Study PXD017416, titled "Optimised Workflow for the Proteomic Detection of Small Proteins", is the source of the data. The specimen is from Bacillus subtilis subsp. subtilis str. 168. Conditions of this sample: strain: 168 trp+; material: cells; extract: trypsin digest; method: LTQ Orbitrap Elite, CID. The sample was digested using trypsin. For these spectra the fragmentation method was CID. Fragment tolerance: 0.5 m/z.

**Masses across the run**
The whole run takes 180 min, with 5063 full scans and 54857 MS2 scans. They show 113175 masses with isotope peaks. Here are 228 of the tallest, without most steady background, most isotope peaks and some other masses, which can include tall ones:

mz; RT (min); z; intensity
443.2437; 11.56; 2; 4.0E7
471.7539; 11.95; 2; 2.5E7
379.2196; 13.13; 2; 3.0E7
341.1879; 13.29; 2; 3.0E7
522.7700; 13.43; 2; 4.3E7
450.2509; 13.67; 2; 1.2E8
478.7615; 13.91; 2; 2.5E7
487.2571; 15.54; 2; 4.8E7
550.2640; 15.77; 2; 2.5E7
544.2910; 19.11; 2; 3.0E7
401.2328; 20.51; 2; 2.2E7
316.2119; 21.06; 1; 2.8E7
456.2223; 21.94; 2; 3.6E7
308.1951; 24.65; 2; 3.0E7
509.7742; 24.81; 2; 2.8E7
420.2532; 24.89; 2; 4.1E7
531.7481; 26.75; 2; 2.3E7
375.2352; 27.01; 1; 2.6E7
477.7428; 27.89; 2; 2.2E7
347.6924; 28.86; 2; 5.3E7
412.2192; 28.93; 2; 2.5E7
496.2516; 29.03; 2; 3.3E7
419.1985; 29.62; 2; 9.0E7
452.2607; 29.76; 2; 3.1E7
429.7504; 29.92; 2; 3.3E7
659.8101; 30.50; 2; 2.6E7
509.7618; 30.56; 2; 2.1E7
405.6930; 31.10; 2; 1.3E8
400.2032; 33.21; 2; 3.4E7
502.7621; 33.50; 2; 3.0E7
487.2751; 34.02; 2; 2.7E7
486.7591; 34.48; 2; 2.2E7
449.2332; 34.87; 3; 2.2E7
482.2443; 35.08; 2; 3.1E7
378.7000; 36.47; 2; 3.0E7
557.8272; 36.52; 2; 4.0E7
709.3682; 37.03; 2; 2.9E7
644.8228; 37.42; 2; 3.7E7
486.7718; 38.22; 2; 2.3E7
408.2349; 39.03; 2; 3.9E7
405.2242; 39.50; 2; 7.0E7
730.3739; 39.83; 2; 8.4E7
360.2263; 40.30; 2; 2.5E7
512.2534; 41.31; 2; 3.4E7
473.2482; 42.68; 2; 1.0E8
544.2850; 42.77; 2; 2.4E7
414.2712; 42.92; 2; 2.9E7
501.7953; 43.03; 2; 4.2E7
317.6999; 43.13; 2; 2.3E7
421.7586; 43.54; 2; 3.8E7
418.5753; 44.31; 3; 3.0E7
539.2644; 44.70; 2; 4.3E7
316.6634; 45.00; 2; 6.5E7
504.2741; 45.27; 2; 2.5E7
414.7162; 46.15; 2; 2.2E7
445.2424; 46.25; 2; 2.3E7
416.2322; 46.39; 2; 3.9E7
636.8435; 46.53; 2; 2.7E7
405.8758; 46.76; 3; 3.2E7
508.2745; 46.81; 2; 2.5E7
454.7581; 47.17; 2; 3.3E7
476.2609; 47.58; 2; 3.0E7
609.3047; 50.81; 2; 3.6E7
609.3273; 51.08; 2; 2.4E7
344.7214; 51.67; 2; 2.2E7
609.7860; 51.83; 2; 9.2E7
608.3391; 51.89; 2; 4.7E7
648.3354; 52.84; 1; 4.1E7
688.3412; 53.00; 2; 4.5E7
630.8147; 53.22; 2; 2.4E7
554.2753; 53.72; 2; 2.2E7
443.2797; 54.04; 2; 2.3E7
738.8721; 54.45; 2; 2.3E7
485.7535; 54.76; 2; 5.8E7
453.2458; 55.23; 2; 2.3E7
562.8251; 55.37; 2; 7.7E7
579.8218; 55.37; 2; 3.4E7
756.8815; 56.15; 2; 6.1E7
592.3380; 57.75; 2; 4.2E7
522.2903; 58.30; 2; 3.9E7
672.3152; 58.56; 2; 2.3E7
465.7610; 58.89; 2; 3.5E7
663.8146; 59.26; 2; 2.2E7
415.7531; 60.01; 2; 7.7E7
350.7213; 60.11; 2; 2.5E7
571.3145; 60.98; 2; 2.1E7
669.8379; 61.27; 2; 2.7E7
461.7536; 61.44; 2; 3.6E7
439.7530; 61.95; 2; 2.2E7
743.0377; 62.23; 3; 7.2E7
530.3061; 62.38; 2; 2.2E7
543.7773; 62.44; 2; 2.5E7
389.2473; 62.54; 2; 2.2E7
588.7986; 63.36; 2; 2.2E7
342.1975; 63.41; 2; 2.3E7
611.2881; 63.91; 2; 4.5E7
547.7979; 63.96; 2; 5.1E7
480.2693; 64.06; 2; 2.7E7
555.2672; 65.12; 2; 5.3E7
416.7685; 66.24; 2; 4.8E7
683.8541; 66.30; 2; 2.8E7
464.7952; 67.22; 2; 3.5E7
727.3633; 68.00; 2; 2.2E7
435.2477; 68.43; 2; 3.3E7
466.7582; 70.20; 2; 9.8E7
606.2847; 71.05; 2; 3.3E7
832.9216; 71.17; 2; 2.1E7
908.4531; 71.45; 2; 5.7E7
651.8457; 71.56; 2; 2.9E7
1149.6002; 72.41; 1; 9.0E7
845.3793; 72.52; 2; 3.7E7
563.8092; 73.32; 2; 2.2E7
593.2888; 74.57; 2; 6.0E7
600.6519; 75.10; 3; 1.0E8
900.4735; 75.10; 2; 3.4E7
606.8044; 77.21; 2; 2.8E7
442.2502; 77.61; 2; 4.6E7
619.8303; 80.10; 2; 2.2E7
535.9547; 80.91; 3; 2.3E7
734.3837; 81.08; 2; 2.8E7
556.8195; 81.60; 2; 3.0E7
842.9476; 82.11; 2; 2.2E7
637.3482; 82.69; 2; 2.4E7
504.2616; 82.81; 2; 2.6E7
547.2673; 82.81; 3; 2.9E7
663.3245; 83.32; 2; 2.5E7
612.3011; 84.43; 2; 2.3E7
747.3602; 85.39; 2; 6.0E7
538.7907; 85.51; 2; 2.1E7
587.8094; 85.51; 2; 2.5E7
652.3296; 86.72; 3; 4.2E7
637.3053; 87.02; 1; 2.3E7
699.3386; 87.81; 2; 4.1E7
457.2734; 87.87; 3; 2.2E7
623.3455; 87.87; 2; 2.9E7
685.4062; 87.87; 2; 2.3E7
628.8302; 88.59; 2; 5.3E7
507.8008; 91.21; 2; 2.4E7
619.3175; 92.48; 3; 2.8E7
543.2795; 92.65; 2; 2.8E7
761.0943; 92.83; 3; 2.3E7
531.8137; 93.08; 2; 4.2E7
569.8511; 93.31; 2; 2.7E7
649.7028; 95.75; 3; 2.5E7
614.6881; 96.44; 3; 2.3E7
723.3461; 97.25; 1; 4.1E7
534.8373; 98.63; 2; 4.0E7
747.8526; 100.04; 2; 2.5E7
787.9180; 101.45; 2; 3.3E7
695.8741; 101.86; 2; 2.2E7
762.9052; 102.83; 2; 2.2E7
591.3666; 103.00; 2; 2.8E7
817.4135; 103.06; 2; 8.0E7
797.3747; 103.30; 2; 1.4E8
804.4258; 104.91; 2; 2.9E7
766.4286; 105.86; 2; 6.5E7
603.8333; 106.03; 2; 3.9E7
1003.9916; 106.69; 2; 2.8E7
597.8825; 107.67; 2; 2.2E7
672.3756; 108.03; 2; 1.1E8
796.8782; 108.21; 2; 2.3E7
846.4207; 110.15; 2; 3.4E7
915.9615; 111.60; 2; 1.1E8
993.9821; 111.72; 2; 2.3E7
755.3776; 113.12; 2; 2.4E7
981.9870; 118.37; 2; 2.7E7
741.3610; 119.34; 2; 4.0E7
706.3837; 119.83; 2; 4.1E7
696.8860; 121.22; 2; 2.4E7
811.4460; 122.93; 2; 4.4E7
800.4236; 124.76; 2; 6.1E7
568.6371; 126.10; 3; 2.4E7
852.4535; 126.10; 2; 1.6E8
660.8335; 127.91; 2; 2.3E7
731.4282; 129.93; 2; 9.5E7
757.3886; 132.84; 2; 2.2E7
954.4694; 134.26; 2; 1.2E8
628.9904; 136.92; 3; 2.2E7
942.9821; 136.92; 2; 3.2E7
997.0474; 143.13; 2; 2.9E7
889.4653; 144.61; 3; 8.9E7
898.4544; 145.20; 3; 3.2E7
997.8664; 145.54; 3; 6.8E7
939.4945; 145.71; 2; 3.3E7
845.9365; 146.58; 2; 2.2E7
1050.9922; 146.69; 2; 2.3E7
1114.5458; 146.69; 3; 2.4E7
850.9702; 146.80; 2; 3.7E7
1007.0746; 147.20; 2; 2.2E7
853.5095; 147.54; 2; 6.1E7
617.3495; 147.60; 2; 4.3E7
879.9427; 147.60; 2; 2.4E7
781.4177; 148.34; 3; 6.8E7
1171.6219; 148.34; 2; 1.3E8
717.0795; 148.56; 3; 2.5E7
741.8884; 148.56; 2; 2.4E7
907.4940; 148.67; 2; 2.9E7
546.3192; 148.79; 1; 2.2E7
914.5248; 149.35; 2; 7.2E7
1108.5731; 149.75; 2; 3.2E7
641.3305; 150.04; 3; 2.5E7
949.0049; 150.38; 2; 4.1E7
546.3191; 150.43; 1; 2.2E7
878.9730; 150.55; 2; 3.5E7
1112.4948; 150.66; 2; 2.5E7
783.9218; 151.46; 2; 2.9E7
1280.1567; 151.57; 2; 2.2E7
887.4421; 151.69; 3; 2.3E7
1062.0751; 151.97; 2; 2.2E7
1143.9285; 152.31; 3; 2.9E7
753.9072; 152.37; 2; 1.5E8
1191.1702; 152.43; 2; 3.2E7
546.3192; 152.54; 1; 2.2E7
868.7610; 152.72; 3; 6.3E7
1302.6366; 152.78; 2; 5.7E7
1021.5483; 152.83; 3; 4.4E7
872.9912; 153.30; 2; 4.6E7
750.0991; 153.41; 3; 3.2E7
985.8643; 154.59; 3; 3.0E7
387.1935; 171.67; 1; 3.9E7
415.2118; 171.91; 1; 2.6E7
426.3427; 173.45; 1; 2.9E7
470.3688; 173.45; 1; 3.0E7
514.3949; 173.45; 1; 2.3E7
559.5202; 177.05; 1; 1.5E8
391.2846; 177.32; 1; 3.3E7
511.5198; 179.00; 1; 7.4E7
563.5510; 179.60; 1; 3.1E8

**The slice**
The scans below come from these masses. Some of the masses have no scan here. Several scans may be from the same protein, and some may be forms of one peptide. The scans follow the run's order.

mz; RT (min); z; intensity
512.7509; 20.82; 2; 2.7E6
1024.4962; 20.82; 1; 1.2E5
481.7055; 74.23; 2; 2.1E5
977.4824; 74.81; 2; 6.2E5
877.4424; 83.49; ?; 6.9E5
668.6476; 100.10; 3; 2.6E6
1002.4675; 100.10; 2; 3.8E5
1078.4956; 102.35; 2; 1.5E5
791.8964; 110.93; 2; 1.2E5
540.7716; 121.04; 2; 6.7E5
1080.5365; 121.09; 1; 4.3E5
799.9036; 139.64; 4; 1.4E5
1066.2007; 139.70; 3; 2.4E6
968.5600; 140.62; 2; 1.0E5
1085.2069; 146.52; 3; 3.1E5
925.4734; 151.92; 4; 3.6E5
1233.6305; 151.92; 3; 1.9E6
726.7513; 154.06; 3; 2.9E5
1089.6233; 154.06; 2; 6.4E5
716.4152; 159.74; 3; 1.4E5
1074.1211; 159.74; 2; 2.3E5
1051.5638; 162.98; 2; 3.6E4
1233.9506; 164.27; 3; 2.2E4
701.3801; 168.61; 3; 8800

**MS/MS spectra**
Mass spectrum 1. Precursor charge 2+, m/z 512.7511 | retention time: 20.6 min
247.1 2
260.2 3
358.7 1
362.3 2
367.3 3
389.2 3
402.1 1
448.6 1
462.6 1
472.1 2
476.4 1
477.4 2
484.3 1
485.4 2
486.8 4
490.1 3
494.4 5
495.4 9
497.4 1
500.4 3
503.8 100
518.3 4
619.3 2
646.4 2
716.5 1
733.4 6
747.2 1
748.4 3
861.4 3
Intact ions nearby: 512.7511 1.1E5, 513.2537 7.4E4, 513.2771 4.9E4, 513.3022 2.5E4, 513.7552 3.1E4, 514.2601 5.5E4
Assignment: QYSQEELK - 99%
From: DNA-directed RNA polymerase subunit delta (rpoE, P12464)
Labelled peaks:
503.8  parent-H2O^2+
733.4  y6
518.3  y4
490.1  b4-NH3
367.3  y6^2+
260.2  y2
500.4  y4-H2O
861.4  b7-NH3
389.2  y3
748.4  b6-NH3

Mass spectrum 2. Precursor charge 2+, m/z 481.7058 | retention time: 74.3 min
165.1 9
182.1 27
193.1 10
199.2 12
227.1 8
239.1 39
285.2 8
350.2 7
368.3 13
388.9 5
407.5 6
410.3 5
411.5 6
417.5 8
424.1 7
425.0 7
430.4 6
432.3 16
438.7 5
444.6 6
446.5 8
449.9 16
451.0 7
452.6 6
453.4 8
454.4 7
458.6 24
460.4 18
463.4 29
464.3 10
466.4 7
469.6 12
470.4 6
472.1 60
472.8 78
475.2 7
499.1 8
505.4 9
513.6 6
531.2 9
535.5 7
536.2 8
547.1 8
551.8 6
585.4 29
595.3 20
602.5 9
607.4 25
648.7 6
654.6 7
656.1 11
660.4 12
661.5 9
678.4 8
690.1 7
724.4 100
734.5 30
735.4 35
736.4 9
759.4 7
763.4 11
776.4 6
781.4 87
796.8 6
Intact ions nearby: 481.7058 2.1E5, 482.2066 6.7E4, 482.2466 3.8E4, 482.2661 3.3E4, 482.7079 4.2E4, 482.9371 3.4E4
Assignment: FHFYEGY - 98%
From: Purine nucleoside phosphorylase 1 (punA, P46354)
Labelled peaks:
724.4  b5
781.4  b6
472.8  parent-H2O^2+
239.1  y2
182.1  y1
595.3  b4
432.3  b3
368.3  y3
763.4  b6-H2O
531.2  y4
165.1  y1-NH3
678.4  y5
285.2  b2
350.2  y3-H2O

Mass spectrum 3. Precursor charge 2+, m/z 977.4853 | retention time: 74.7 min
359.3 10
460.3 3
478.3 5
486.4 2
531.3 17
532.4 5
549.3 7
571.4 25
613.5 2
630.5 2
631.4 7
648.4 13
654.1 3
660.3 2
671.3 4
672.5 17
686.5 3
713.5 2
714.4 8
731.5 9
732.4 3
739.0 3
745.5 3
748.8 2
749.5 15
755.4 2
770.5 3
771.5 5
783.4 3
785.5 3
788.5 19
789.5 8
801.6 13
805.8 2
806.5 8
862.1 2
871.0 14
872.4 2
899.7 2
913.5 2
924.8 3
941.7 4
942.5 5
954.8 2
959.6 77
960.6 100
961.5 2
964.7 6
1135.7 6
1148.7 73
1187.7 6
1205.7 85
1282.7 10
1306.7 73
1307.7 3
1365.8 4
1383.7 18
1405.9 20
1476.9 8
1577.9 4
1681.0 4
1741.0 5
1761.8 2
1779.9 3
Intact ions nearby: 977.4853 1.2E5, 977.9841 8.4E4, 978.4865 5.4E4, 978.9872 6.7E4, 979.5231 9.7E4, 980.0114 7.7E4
Assignment: (cam)-GVYTAVTGPSYETPAEVR - 60%; alternatively something else - 40%
From: Purine nucleoside phosphorylase 1 (punA, P46354), if the peptide is right
Labelled peaks:
1205.7  y11
1148.7  y10
1306.7  y12
571.4  y5
1405.9  y13
788.5  b8-H2O
1383.7  b13
531.3  b5-H2O
672.5  y6
749.5  b7
871.0  y16^2+
801.6  y7
648.4  b6
1282.7  b12
359.3  b3-H2O
731.5  b7-H2O
1476.9  y14
806.5  b8
631.4  b6-NH3
549.3  b5
1135.7  b11-H2O
964.7  y8
1187.7  y11-H2O
478.3  b4
1741.0  y16
1365.8  b13-H2O
1577.9  y15
1681.0  b16
1779.9  b17
1307.7  y12 isotope
460.3  b4-H2O
732.4  b7-H2O isotope
783.4  y7-H2O
739.0  y14^2+
654.1  y12^2+
630.5  b6-H2O

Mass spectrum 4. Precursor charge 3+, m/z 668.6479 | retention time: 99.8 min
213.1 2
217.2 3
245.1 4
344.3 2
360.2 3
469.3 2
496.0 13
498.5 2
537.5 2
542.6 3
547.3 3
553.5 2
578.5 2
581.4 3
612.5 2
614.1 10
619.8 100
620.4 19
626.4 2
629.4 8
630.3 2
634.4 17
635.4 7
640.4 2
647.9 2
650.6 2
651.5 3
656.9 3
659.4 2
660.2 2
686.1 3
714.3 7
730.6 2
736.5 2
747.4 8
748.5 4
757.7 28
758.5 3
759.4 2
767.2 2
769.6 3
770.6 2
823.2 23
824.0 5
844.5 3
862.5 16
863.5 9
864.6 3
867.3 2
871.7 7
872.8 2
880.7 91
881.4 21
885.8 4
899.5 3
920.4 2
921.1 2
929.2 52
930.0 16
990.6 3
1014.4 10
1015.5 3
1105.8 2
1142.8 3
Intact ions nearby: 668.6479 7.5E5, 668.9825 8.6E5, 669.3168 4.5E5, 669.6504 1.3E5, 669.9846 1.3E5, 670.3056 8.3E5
Assignment: FPDMSSAYDKDLSSLAEK - 99%
From: Purine nucleoside phosphorylase 1 (punA, P46354)
Labelled peaks:
619.8  y17^3+
880.7  y16^2+
929.2  y17^2+
757.7  y14^2+
823.2  y15^2+
620.4  b11-H2O^2+
634.4  y6
862.5  y8
496.0  y9^2+
1014.4  b9
863.5  y8 isotope
747.4  y7
629.4  b11^2+
635.4  y6 isotope
245.1  b2
217.2  a2
1015.5  b9 isotope
360.2  b3
686.1  b12^2+
844.5  y8-H2O
990.6  y9
899.5  b8
547.3  y5
553.5  y10^2+

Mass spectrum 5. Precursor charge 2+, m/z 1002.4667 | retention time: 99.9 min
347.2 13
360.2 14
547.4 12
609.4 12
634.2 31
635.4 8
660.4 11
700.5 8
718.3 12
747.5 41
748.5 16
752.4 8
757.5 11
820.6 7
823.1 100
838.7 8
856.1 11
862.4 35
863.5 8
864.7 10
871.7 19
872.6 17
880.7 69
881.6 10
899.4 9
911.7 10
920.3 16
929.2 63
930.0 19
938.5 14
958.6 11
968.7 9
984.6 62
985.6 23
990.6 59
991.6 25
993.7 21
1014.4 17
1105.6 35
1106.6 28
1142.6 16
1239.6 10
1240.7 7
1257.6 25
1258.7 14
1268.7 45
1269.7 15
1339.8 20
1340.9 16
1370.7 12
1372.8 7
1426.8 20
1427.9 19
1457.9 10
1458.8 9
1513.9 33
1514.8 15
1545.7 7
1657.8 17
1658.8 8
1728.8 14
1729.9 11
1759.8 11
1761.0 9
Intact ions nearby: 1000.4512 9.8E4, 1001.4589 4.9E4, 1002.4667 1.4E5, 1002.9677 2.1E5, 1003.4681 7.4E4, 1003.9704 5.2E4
The same neutral mass as scan 4, in a different charge state and at about the same time. The peaks in common include scan 4's y6, y7, y8, y9, y14^2+, y15^2+, y16^2+ and y17^2+.
Assignment: FPDMSSAYDKDLSSLAEK - 99%
From: Purine nucleoside phosphorylase 1 (punA, P46354)
Labelled peaks:
823.1  y15^2+
880.7  y16^2+
929.2  y17^2+
990.6  y9
1268.7  y11
747.5  y7
862.4  y8
1105.6  y10
1513.9  y14
634.2  y6
1106.6  y10 isotope
991.6  y9 isotope
1257.6  b11
993.7  parent-H2O^2+
1339.8  y12
1426.8  y13
1427.9  y13 isotope
1657.8  b15
1014.4  b9
1142.6  b10
1340.9  y12 isotope
748.5  y7 isotope
1269.7  y11 isotope
1514.8  y14 isotope
1258.7  b11 isotope
1728.8  b16
360.2  b3
347.2  y3
1370.7  b12
547.4  y5
718.3  b7-H2O
757.5  y14^2+
1729.9  b16 isotope
1759.8  y16
1239.6  b11-H2O
1457.9  b13
1761.0  y16 isotope
899.4  b8
1458.8  b13 isotope
1658.8  b15 isotope
635.4  y6 isotope
863.5  y8 isotope
820.6  b15-H2O^2+
1240.7  b11-H2O isotope

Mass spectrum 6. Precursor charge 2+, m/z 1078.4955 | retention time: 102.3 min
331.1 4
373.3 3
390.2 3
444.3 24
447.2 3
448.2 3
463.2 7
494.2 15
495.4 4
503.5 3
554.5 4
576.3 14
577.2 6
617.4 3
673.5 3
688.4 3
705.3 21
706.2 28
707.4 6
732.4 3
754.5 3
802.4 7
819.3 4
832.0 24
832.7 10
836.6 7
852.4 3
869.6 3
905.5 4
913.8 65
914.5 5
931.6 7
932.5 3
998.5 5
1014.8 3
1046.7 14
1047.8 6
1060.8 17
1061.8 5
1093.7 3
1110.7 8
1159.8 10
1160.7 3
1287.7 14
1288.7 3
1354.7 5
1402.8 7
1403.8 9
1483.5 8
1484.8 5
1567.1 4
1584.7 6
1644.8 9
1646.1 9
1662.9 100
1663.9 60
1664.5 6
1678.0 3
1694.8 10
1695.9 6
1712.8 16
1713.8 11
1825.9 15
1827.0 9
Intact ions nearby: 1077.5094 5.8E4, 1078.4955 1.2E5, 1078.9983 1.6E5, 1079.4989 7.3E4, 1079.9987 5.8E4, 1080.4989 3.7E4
Assignment: (cam)-SWYPYDQLDEETQPTVK - 65%; alternatively something else - 35%
From: DNA-directed RNA polymerase subunit delta (rpoE, P12464), if the peptide is right
Labelled peaks:
1662.9  y14
913.8  y15^2+
1663.9  y14 isotope
444.3  y4
832.0  y14^2+
1712.8  b13
494.2  b3
1825.9  y15
1046.7  y9
1287.7  y11
1713.8  b13 isotope
1694.8  b13-H2O
1159.8  y10
1827.0  y15 isotope
1644.8  y14-H2O
1110.7  b8
1483.5  b11
802.4  y7
931.6  y8
1402.8  y12
1584.7  b12
1047.8  y9 isotope
1695.9  b13-H2O isotope
1354.7  b10
914.5  y8-NH3
554.5  y5-H2O
331.1  b2
495.4  b3 isotope
1160.7  y10 isotope
673.5  y6
869.6  b6
1288.7  y11 isotope
754.5  b5
1093.7  b8-NH3
852.4  b6-NH3
932.5  y8 isotope

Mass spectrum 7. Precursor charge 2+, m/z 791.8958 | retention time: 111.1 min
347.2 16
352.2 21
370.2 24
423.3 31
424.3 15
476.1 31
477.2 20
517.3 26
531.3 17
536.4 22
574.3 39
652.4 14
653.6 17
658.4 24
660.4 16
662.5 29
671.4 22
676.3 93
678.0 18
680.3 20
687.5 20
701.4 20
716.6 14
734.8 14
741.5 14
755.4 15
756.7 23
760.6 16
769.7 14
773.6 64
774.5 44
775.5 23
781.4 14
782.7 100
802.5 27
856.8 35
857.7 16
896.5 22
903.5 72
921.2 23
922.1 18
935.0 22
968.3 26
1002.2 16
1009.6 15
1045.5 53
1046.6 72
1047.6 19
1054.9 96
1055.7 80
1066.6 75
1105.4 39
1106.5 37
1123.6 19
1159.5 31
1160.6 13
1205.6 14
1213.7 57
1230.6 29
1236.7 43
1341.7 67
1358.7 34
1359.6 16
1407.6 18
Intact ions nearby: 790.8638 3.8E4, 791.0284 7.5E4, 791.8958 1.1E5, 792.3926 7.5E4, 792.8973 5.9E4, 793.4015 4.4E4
Assignment: (cam)-IAQFYTDLNIDGR - 70%; alternatively something else - 30%
From: DNA-directed RNA polymerase subunit delta (rpoE, P12464), if the peptide is right
Labelled peaks:
782.7  parent-H2O^2+
1066.6  y9
903.5  y8
1341.7  y11
1213.7  y10
1236.7  b10
574.3  y5
662.5  y11-H2O^2+ or b5-H2O
802.5  y7
517.3  b4
370.2  b3
671.4  y11^2+
896.5  b7
352.2  b3-H2O
687.5  y6
680.3  b5
1123.6  b9
347.2  y3
1009.6  b8
652.4  a5
781.4  b6

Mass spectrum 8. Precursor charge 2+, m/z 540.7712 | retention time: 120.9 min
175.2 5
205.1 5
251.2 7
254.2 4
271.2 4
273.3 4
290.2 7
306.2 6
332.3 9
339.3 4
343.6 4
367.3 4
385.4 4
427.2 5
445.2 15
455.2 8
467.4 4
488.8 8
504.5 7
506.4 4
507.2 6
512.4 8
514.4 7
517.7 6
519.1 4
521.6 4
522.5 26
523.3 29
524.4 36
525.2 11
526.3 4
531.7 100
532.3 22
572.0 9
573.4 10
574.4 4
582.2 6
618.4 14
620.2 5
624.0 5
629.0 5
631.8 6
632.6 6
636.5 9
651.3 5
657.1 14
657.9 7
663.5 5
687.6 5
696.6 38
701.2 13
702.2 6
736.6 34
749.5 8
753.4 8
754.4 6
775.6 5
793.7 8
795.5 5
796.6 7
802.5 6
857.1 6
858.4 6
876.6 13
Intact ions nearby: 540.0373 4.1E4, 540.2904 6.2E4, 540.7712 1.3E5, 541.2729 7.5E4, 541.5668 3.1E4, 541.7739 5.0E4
Assignment: FLALSDQTW - 98%
From: DNA-directed RNA polymerase subunit delta (rpoE, P12464)
Labelled peaks:
531.7  parent-H2O^2+
445.2  b4
618.4  y5-H2O
876.6  b8
332.3  b3
636.5  y5
749.5  y6
514.4  b5-H2O
802.5  y7-H2O
306.2  y2
205.1  y1
775.6  b7

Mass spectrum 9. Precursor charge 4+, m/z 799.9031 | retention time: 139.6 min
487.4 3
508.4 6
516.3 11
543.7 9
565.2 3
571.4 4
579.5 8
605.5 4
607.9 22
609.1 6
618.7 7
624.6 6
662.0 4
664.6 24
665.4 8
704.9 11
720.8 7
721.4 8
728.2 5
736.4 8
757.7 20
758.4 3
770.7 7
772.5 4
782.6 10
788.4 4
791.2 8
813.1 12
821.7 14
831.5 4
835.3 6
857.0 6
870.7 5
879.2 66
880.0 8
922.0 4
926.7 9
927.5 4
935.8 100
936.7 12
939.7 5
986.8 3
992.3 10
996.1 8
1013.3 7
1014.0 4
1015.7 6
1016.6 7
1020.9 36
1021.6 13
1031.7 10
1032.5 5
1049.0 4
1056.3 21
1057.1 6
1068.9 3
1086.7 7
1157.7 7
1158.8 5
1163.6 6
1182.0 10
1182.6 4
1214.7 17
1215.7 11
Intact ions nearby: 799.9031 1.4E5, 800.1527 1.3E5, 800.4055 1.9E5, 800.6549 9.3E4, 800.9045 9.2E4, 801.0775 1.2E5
Assignment: VLGISC(cam)ISNAAAGILDQPLSHDEVMEVTEK - 90%
From: Purine nucleoside phosphorylase 1 (punA, P46354)
Labelled peaks:
935.8  y16^2+
879.2  y15^2+
1020.9  y18^2+
664.6  b14^2+
607.9  b13^2+
1056.3  y19^2+
1214.7  b13
1215.7  b13 isotope
992.3  y17^2+
1182.0  b23^2+
736.4  y6
1086.7  b11
1157.7  b12
835.3  y7
1015.7  b10
1158.8  b12 isotope

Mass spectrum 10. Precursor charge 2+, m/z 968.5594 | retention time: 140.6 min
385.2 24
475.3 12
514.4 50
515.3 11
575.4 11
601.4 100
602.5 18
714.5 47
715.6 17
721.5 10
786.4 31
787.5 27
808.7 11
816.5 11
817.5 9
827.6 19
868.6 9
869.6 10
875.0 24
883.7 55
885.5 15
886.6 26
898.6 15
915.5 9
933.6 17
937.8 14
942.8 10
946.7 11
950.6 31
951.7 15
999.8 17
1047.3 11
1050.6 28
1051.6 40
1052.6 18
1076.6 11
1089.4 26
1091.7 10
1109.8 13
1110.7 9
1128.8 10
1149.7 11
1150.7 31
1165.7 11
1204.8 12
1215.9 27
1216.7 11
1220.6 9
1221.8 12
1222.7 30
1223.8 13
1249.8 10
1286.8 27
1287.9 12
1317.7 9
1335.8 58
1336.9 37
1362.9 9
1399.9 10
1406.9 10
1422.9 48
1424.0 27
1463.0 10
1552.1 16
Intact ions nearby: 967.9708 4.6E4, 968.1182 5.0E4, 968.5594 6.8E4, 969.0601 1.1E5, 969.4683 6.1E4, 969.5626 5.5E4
Assignment: GIPVGLLASETALISEPLR - 99%
From: Uncharacterized HTH-type transcriptional regulator YxaF (yxaF, P42105)
Labelled peaks:
601.4  y5
1335.8  b14
883.7  y17^2+
514.4  y4
1422.9  b15
714.5  y6
1336.9  b14 isotope
1222.7  b13
1286.8  y12
1424.0  b15 isotope
1215.9  y11
385.2  y3
827.6  y7
602.5  y5 isotope
999.8  y9
715.6  y6 isotope
898.6  y8
1109.8  b12
1223.8  b13 isotope
1204.8  b13-H2O
1287.9  y12 isotope
808.7  b9
1216.7  y11 isotope
515.3  y4 isotope
1128.8  y10
1091.7  b12-H2O
721.5  b8
1399.9  y13
1110.7  b12 isotope
1317.7  b14-H2O

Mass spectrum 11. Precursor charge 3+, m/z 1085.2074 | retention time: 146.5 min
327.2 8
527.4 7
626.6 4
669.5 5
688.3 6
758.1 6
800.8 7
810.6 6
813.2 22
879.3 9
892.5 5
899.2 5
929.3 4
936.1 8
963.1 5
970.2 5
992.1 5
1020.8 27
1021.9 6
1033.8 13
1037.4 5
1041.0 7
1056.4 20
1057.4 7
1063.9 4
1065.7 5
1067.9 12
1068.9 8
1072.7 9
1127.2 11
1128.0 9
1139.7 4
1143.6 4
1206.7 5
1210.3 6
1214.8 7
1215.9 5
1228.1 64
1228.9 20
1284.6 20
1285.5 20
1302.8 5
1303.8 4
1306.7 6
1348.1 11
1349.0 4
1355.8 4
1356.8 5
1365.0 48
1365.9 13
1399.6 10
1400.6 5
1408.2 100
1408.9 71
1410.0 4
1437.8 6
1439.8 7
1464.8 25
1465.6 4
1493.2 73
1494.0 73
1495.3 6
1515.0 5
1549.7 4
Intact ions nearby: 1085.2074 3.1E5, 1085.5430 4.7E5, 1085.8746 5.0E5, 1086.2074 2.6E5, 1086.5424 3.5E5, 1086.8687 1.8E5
Compared with scan 9, this peptide measures about 57.02 Da heavier. The peaks in common include scan 9's y15^2+, y17^2+, y18^2+ and y19^2+. Shifted by that mass, divided by the ion's charge: that scan's b10 to 1072.7, b11 to 1143.6, b12 to 1214.8, b23^2+ to 1210.3.
Assignment: (cam)-VLGISC(cam)ISNAAAGILDQPLSHDEVMEVTEK - 85%; alternatively something else - 15%
From: Purine nucleoside phosphorylase 1 (punA, P46354)
Labelled peaks:
1408.2  y26^2+
1493.2  y28^2+
1228.1  y23^2+
1020.8  y18^2+
1056.4  y19^2+
1284.6  y24^2+
1127.2  y21^2+
1399.6  y12-NH3
879.3  y15^2+
1072.7  b10
327.2  b3
1214.8  b12
527.4  b5
1210.3  b23^2+
1215.9  b12 isotope
992.1  y17^2+
1356.8  a14
1400.6  y12-NH3 isotope
1143.6  b11

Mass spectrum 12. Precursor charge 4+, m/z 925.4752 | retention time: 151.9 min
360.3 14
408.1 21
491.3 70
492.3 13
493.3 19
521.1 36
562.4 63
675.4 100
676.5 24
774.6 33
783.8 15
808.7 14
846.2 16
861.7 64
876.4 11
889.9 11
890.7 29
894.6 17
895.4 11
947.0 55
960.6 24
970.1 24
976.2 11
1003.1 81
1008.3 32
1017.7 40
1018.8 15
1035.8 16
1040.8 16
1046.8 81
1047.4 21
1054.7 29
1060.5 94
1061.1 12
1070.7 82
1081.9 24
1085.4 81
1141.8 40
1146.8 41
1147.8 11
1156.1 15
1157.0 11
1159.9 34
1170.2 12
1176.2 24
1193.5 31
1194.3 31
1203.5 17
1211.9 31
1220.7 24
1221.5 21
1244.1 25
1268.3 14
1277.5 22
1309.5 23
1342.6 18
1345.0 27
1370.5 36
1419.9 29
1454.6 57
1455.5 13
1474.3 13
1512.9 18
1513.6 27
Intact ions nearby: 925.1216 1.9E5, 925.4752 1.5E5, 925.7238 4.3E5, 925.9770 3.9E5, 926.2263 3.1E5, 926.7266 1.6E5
Assignment: YEDIPEFPVSTVEGHAGQLVLGTLEGVSVIAMQGR - 99%
From: Purine nucleoside phosphorylase 1 (punA, P46354)
Labelled peaks:
675.4  y6
1060.5  y31^3+
1085.4  b20^2+
491.3  y4
861.7  y8
562.4  y5
1146.8  y11
1017.7  y10
1141.8  b21^2+
1370.5  b26^2+
521.1  b4
774.6  y7
1419.9  b27^2+
960.6  y9
970.1  b18-H2O^2+
1220.7  b23^2+
676.5  y6 isotope
1277.5  b24^2+
408.1  b3
493.3  a4
1512.9  b29^2+ or y15-H2O
894.6  b7
1035.8  b19^2+
1018.8  y10 isotope
360.3  y3
1268.3  b24-H2O^2+
492.3  y4 isotope
1170.2  b22^2+
1147.8  y11 isotope
876.4  b7-H2O

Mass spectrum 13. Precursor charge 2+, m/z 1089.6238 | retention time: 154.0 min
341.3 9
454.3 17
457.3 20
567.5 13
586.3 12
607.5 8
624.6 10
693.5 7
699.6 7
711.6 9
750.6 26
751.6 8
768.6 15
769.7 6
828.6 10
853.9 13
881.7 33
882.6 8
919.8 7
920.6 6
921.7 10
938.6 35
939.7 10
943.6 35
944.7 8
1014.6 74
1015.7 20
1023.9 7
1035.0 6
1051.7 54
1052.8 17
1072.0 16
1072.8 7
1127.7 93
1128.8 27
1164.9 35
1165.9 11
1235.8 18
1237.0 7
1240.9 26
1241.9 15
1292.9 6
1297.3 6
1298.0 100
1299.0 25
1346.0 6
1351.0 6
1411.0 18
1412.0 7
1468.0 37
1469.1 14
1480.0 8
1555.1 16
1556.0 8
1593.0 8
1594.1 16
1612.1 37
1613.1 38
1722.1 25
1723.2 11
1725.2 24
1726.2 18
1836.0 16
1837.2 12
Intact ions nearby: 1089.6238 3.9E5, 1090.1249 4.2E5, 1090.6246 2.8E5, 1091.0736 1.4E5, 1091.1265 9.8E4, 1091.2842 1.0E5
Assignment: (cam)-IGLILGSGLGILADEIENPVK - 70%; alternatively something else - 30%
From: Purine nucleoside phosphorylase 1 (punA, P46354), if the peptide is right
Labelled peaks:
1298.0  y12
1127.7  y10
1014.6  y9
1051.7  b11
1613.1  y16 isotope
1612.1  y16
1468.0  y14
938.6  b10
943.6  y8
1164.9  b12
881.7  b9
1128.8  y10 isotope
1240.9  y11
750.6  b8-H2O
1722.1  b17
1299.0  y12 isotope
1725.2  y17
1015.7  y9 isotope
457.3  y4
1411.0  y13
1235.8  b13
1726.2  y17 isotope
454.3  b4
1052.8  b11 isotope
1555.1  y15
1836.0  b18
1594.1  y16-H2O
1241.9  y11 isotope
768.6  b8
1469.1  y14 isotope
567.5  b5
586.3  y5
1837.2  b18 isotope
1723.2  b17 isotope
1165.9  b12 isotope
939.7  b10 isotope
624.6  b6
828.6  y7
711.6  b7
341.3  b3
751.6  b8-H2O isotope
1593.0  b16
1480.0  b15
1556.0  y15 isotope
944.7  y8 isotope
882.6  b9 isotope
1237.0  b13 isotope
699.6  y6
1023.9  a11
919.8  y18^2+
693.5  b7-H2O
1412.0  y13 isotope
1351.0  b14
769.7  b8 isotope

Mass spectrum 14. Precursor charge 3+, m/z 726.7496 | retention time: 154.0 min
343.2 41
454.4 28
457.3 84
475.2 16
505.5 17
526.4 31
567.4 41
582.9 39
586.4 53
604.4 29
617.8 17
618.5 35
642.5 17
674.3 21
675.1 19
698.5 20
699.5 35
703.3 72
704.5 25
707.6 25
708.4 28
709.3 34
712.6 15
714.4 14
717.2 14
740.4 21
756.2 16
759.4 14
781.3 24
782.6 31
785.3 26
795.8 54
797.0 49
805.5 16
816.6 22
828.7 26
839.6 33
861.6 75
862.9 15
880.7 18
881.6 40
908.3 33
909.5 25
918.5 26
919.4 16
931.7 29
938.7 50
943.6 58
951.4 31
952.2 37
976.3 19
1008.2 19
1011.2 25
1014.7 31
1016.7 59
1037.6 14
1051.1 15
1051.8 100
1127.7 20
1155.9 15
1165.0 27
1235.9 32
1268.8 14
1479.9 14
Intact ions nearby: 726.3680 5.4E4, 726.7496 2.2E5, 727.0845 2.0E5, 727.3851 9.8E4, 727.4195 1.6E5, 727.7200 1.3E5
Assignment: (cam)-IGLILGSGLGILADEIENPVK - 65%; alternatively something else - 35%
From: Purine nucleoside phosphorylase 1 (punA, P46354), if the peptide is right
Labelled peaks:
1051.8  b11
457.3  y4
861.6  b17^2+
1016.7  b20^2+
943.6  y8
586.4  y5
938.7  b10
343.2  y3
567.4  b5
881.6  b9
582.9  b12^2+
618.5  b13^2+
699.5  y6
1235.9  b13
1014.7  y9
526.4  b11^2+
454.4  b4
1165.0  b12
918.5  b18^2+
740.4  b15^2+
1127.7  y10
976.3  y19^2+
862.9  y17^2+
1479.9  b15

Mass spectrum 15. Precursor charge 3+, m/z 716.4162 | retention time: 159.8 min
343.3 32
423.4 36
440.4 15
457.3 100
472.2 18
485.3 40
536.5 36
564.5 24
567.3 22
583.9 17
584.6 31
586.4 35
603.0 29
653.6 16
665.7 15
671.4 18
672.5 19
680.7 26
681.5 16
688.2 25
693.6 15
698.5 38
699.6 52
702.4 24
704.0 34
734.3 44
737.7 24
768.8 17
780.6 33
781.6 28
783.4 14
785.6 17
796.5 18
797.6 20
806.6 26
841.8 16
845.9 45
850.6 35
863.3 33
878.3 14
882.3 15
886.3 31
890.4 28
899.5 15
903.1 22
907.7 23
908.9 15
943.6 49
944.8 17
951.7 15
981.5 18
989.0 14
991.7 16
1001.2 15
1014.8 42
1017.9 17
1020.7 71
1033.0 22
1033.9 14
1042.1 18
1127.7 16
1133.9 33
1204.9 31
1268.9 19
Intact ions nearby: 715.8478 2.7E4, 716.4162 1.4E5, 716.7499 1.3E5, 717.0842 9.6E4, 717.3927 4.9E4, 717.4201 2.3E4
Assignment: no confident match

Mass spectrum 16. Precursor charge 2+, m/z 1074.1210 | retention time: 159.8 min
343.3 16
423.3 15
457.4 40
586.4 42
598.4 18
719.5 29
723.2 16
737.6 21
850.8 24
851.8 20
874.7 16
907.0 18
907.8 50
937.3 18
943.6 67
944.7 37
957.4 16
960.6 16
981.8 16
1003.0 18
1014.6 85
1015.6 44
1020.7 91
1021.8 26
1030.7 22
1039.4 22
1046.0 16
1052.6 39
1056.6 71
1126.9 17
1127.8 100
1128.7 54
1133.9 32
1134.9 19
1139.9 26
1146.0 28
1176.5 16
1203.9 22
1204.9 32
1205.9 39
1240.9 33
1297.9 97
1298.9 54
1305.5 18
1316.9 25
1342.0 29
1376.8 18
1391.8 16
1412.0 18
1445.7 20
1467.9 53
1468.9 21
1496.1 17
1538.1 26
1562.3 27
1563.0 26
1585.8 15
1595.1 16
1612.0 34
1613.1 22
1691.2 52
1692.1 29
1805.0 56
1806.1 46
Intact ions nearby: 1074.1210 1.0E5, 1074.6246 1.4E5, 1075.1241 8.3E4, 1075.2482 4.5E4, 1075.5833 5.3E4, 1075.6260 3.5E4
Assignment: (+26)-IGLILGSGLGILADEIENPVK - 85%; alternatively something else - 15%
From: Purine nucleoside phosphorylase 1 (punA, P46354)
Labelled peaks:
1127.8  y10
1297.9  y12
1020.7  b11
1014.6  y9
943.6  y8
1805.0  b18
1128.7  y10 isotope
1298.9  y12 isotope
1467.9  y14
1691.2  b17
907.8  b10
1806.1  b18 isotope
1015.6  y9 isotope
586.4  y5
457.4  y4
944.7  y8 isotope
1612.0  y16
1240.9  y11
1204.9  b13
1133.9  b12
719.5  b8-H2O
1692.1  b17 isotope
1021.8  b11 isotope
850.8  b9
1613.1  y16 isotope
1468.9  y14 isotope
737.6  b8
1134.9  b12 isotope
343.3  y3
423.3  b4

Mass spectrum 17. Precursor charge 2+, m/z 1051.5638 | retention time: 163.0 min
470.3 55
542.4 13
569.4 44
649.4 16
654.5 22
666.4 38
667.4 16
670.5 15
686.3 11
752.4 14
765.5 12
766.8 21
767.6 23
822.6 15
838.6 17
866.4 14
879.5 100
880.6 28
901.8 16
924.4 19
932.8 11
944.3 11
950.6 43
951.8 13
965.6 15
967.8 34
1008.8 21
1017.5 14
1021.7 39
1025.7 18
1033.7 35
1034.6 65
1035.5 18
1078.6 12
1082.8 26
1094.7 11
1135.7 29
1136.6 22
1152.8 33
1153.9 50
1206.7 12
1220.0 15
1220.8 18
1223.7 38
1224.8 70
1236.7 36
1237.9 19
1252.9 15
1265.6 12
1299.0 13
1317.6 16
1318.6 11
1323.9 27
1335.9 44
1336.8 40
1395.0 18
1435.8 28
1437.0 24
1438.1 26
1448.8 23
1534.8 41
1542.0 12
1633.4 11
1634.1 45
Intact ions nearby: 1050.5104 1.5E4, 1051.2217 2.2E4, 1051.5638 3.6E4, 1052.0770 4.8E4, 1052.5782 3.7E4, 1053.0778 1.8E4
Assignment: ALGVEALIVTNAAGGVNTEFR - 99%
From: Purine nucleoside phosphorylase 1 (punA, P46354)
Labelled peaks:
879.5  y8
470.3  b5
1634.1  b18-H2O
1335.9  y13
950.6  y9
1336.8  y13 isotope
1021.7  y10
1223.7  b13
666.4  y5
1236.7  y12
967.8  b10
1152.8  b12
1135.7  y11 or b12-NH3
880.6  y8 isotope
767.6  b8
1448.8  y14
654.5  b7
1237.9  y12 isotope
838.6  a9
667.4  y5 isotope
649.4  y5-NH3
822.6  y7
1252.9  a14
951.8  y9 isotope
765.5  y6
1206.7  b13-NH3

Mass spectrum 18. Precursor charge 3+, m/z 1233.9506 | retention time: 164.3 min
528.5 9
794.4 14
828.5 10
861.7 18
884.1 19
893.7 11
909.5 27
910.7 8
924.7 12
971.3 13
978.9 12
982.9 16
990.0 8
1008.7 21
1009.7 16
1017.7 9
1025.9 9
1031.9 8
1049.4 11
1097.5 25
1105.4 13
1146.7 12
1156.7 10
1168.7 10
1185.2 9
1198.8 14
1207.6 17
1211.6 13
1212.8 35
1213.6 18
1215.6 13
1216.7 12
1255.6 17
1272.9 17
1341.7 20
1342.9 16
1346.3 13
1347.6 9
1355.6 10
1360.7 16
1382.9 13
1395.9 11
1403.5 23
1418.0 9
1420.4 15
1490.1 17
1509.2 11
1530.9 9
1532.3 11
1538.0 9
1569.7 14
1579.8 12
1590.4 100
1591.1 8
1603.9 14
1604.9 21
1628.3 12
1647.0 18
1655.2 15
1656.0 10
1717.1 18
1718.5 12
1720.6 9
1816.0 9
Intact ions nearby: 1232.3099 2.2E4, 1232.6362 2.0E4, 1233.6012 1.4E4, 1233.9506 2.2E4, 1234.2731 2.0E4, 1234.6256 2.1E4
Compared with scan 12, the neutral mass is about 0.96 Da heavier. Shared peaks include scan 12's b27^2+, y8, y10 and y11.
Assignment: YEDIPEFPVSTVEGHAGQ(deam)LVLGTLEGVSVIAMQGR - 70%; alternatively something else - 30%
From: Purine nucleoside phosphorylase 1 (punA, P46354), if the peptide is right
Labelled peaks:
1590.4  y31^2+
1097.5  y22^2+
861.7  y8
1647.0  y32^2+
1360.7  y13
1420.4  b27^2+
1569.7  b30^2+
1211.6  y24^2+
1146.7  y11
1355.6  y27^2+
1530.9  y15
1418.0  y14
1017.7  y10

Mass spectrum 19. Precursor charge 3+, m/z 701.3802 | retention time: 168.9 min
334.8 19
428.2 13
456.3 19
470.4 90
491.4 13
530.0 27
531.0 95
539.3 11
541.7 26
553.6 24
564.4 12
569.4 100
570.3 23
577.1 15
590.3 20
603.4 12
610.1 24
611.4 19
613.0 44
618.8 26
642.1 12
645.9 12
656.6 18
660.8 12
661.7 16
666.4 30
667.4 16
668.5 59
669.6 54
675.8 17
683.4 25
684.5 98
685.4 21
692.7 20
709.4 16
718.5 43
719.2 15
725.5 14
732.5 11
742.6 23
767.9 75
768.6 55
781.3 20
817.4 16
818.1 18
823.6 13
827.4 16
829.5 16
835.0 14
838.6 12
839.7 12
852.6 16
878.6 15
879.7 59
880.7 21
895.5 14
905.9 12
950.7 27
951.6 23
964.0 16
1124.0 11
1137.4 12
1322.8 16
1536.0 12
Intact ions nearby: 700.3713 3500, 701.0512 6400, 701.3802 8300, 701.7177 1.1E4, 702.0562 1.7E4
Same neutral mass as scan 17, in a different charge state, but 6 min later. The peaks in common include that scan's b5, y5, y8 and y9.
Assignment: ALGVEALIVTNAAGGVNTEFR - 90%
From: Purine nucleoside phosphorylase 1 (punA, P46354)
Labelled peaks:
470.4  b5
879.7  y8
668.5  y13^2+
666.4  y5
950.7  y9
541.7  b11^2+ or b6
610.1  y12-H2O^2+
880.7  y8 isotope
817.4  y16^2+
667.4  y5 isotope
577.1  b12^2+
719.2  b16^2+
660.8  b15-H2O^2+

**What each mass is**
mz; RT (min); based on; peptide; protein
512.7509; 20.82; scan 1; QYSQEELK; rpoE
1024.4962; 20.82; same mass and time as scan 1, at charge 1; QYSQEELK; rpoE
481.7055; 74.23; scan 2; FHFYEGY; punA
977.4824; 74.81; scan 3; (cam)-GVYTAVTGPSYETPAEVR (uncertain); punA, if the peptide is right
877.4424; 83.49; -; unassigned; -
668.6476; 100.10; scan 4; FPDMSSAYDKDLSSLAEK; punA
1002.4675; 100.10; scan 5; FPDMSSAYDKDLSSLAEK; punA
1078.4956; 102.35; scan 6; (cam)-SWYPYDQLDEETQPTVK (uncertain); rpoE, if the peptide is right
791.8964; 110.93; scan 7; (cam)-IAQFYTDLNIDGR (uncertain); rpoE, if the peptide is right
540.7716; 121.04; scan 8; FLALSDQTW; rpoE
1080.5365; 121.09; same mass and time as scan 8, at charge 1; FLALSDQTW; rpoE
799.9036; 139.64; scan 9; VLGISC(cam)ISNAAAGILDQPLSHDEVMEVTEK; punA
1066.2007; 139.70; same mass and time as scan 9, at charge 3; VLGISC(cam)ISNAAAGILDQPLSHDEVMEVTEK; punA
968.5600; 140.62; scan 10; GIPVGLLASETALISEPLR; yxaF
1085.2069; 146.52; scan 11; (cam)-VLGISC(cam)ISNAAAGILDQPLSHDEVMEVTEK; punA
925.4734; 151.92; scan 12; YEDIPEFPVSTVEGHAGQLVLGTLEGVSVIAMQGR; punA
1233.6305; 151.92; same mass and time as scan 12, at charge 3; YEDIPEFPVSTVEGHAGQLVLGTLEGVSVIAMQGR; punA
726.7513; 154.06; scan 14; (cam)-IGLILGSGLGILADEIENPVK (uncertain); punA, if the peptide is right
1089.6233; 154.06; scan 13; (cam)-IGLILGSGLGILADEIENPVK (uncertain); punA, if the peptide is right
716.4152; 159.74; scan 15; unassigned; -
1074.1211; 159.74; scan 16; (+26)-IGLILGSGLGILADEIENPVK; punA
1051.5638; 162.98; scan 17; ALGVEALIVTNAAGGVNTEFR; punA
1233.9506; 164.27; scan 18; YEDIPEFPVSTVEGHAGQ(deam)LVLGTLEGVSVIAMQGR (uncertain); punA, if the peptide is right
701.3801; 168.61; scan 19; ALGVEALIVTNAAGGVNTEFR; punA

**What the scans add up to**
- Scans 1 and 8: 2 peptides of DNA-directed RNA polymerase subunit delta (rpoE, P12464). These scans cover residues 5-12 and 68-76 of its 173 residues. Scans 6 and 7 may belong here too.
- Scans 2, 4, 5, 9, 11, 12, 16, 17 and 19: 6 peptides of Purine nucleoside phosphorylase 1 (punA, P46354). These scans cover residues 22-42, 45-86, 100-120, 151-168 and 225-254 of its 271 residues. Scans 3, 13, 14 and 18 may belong here too.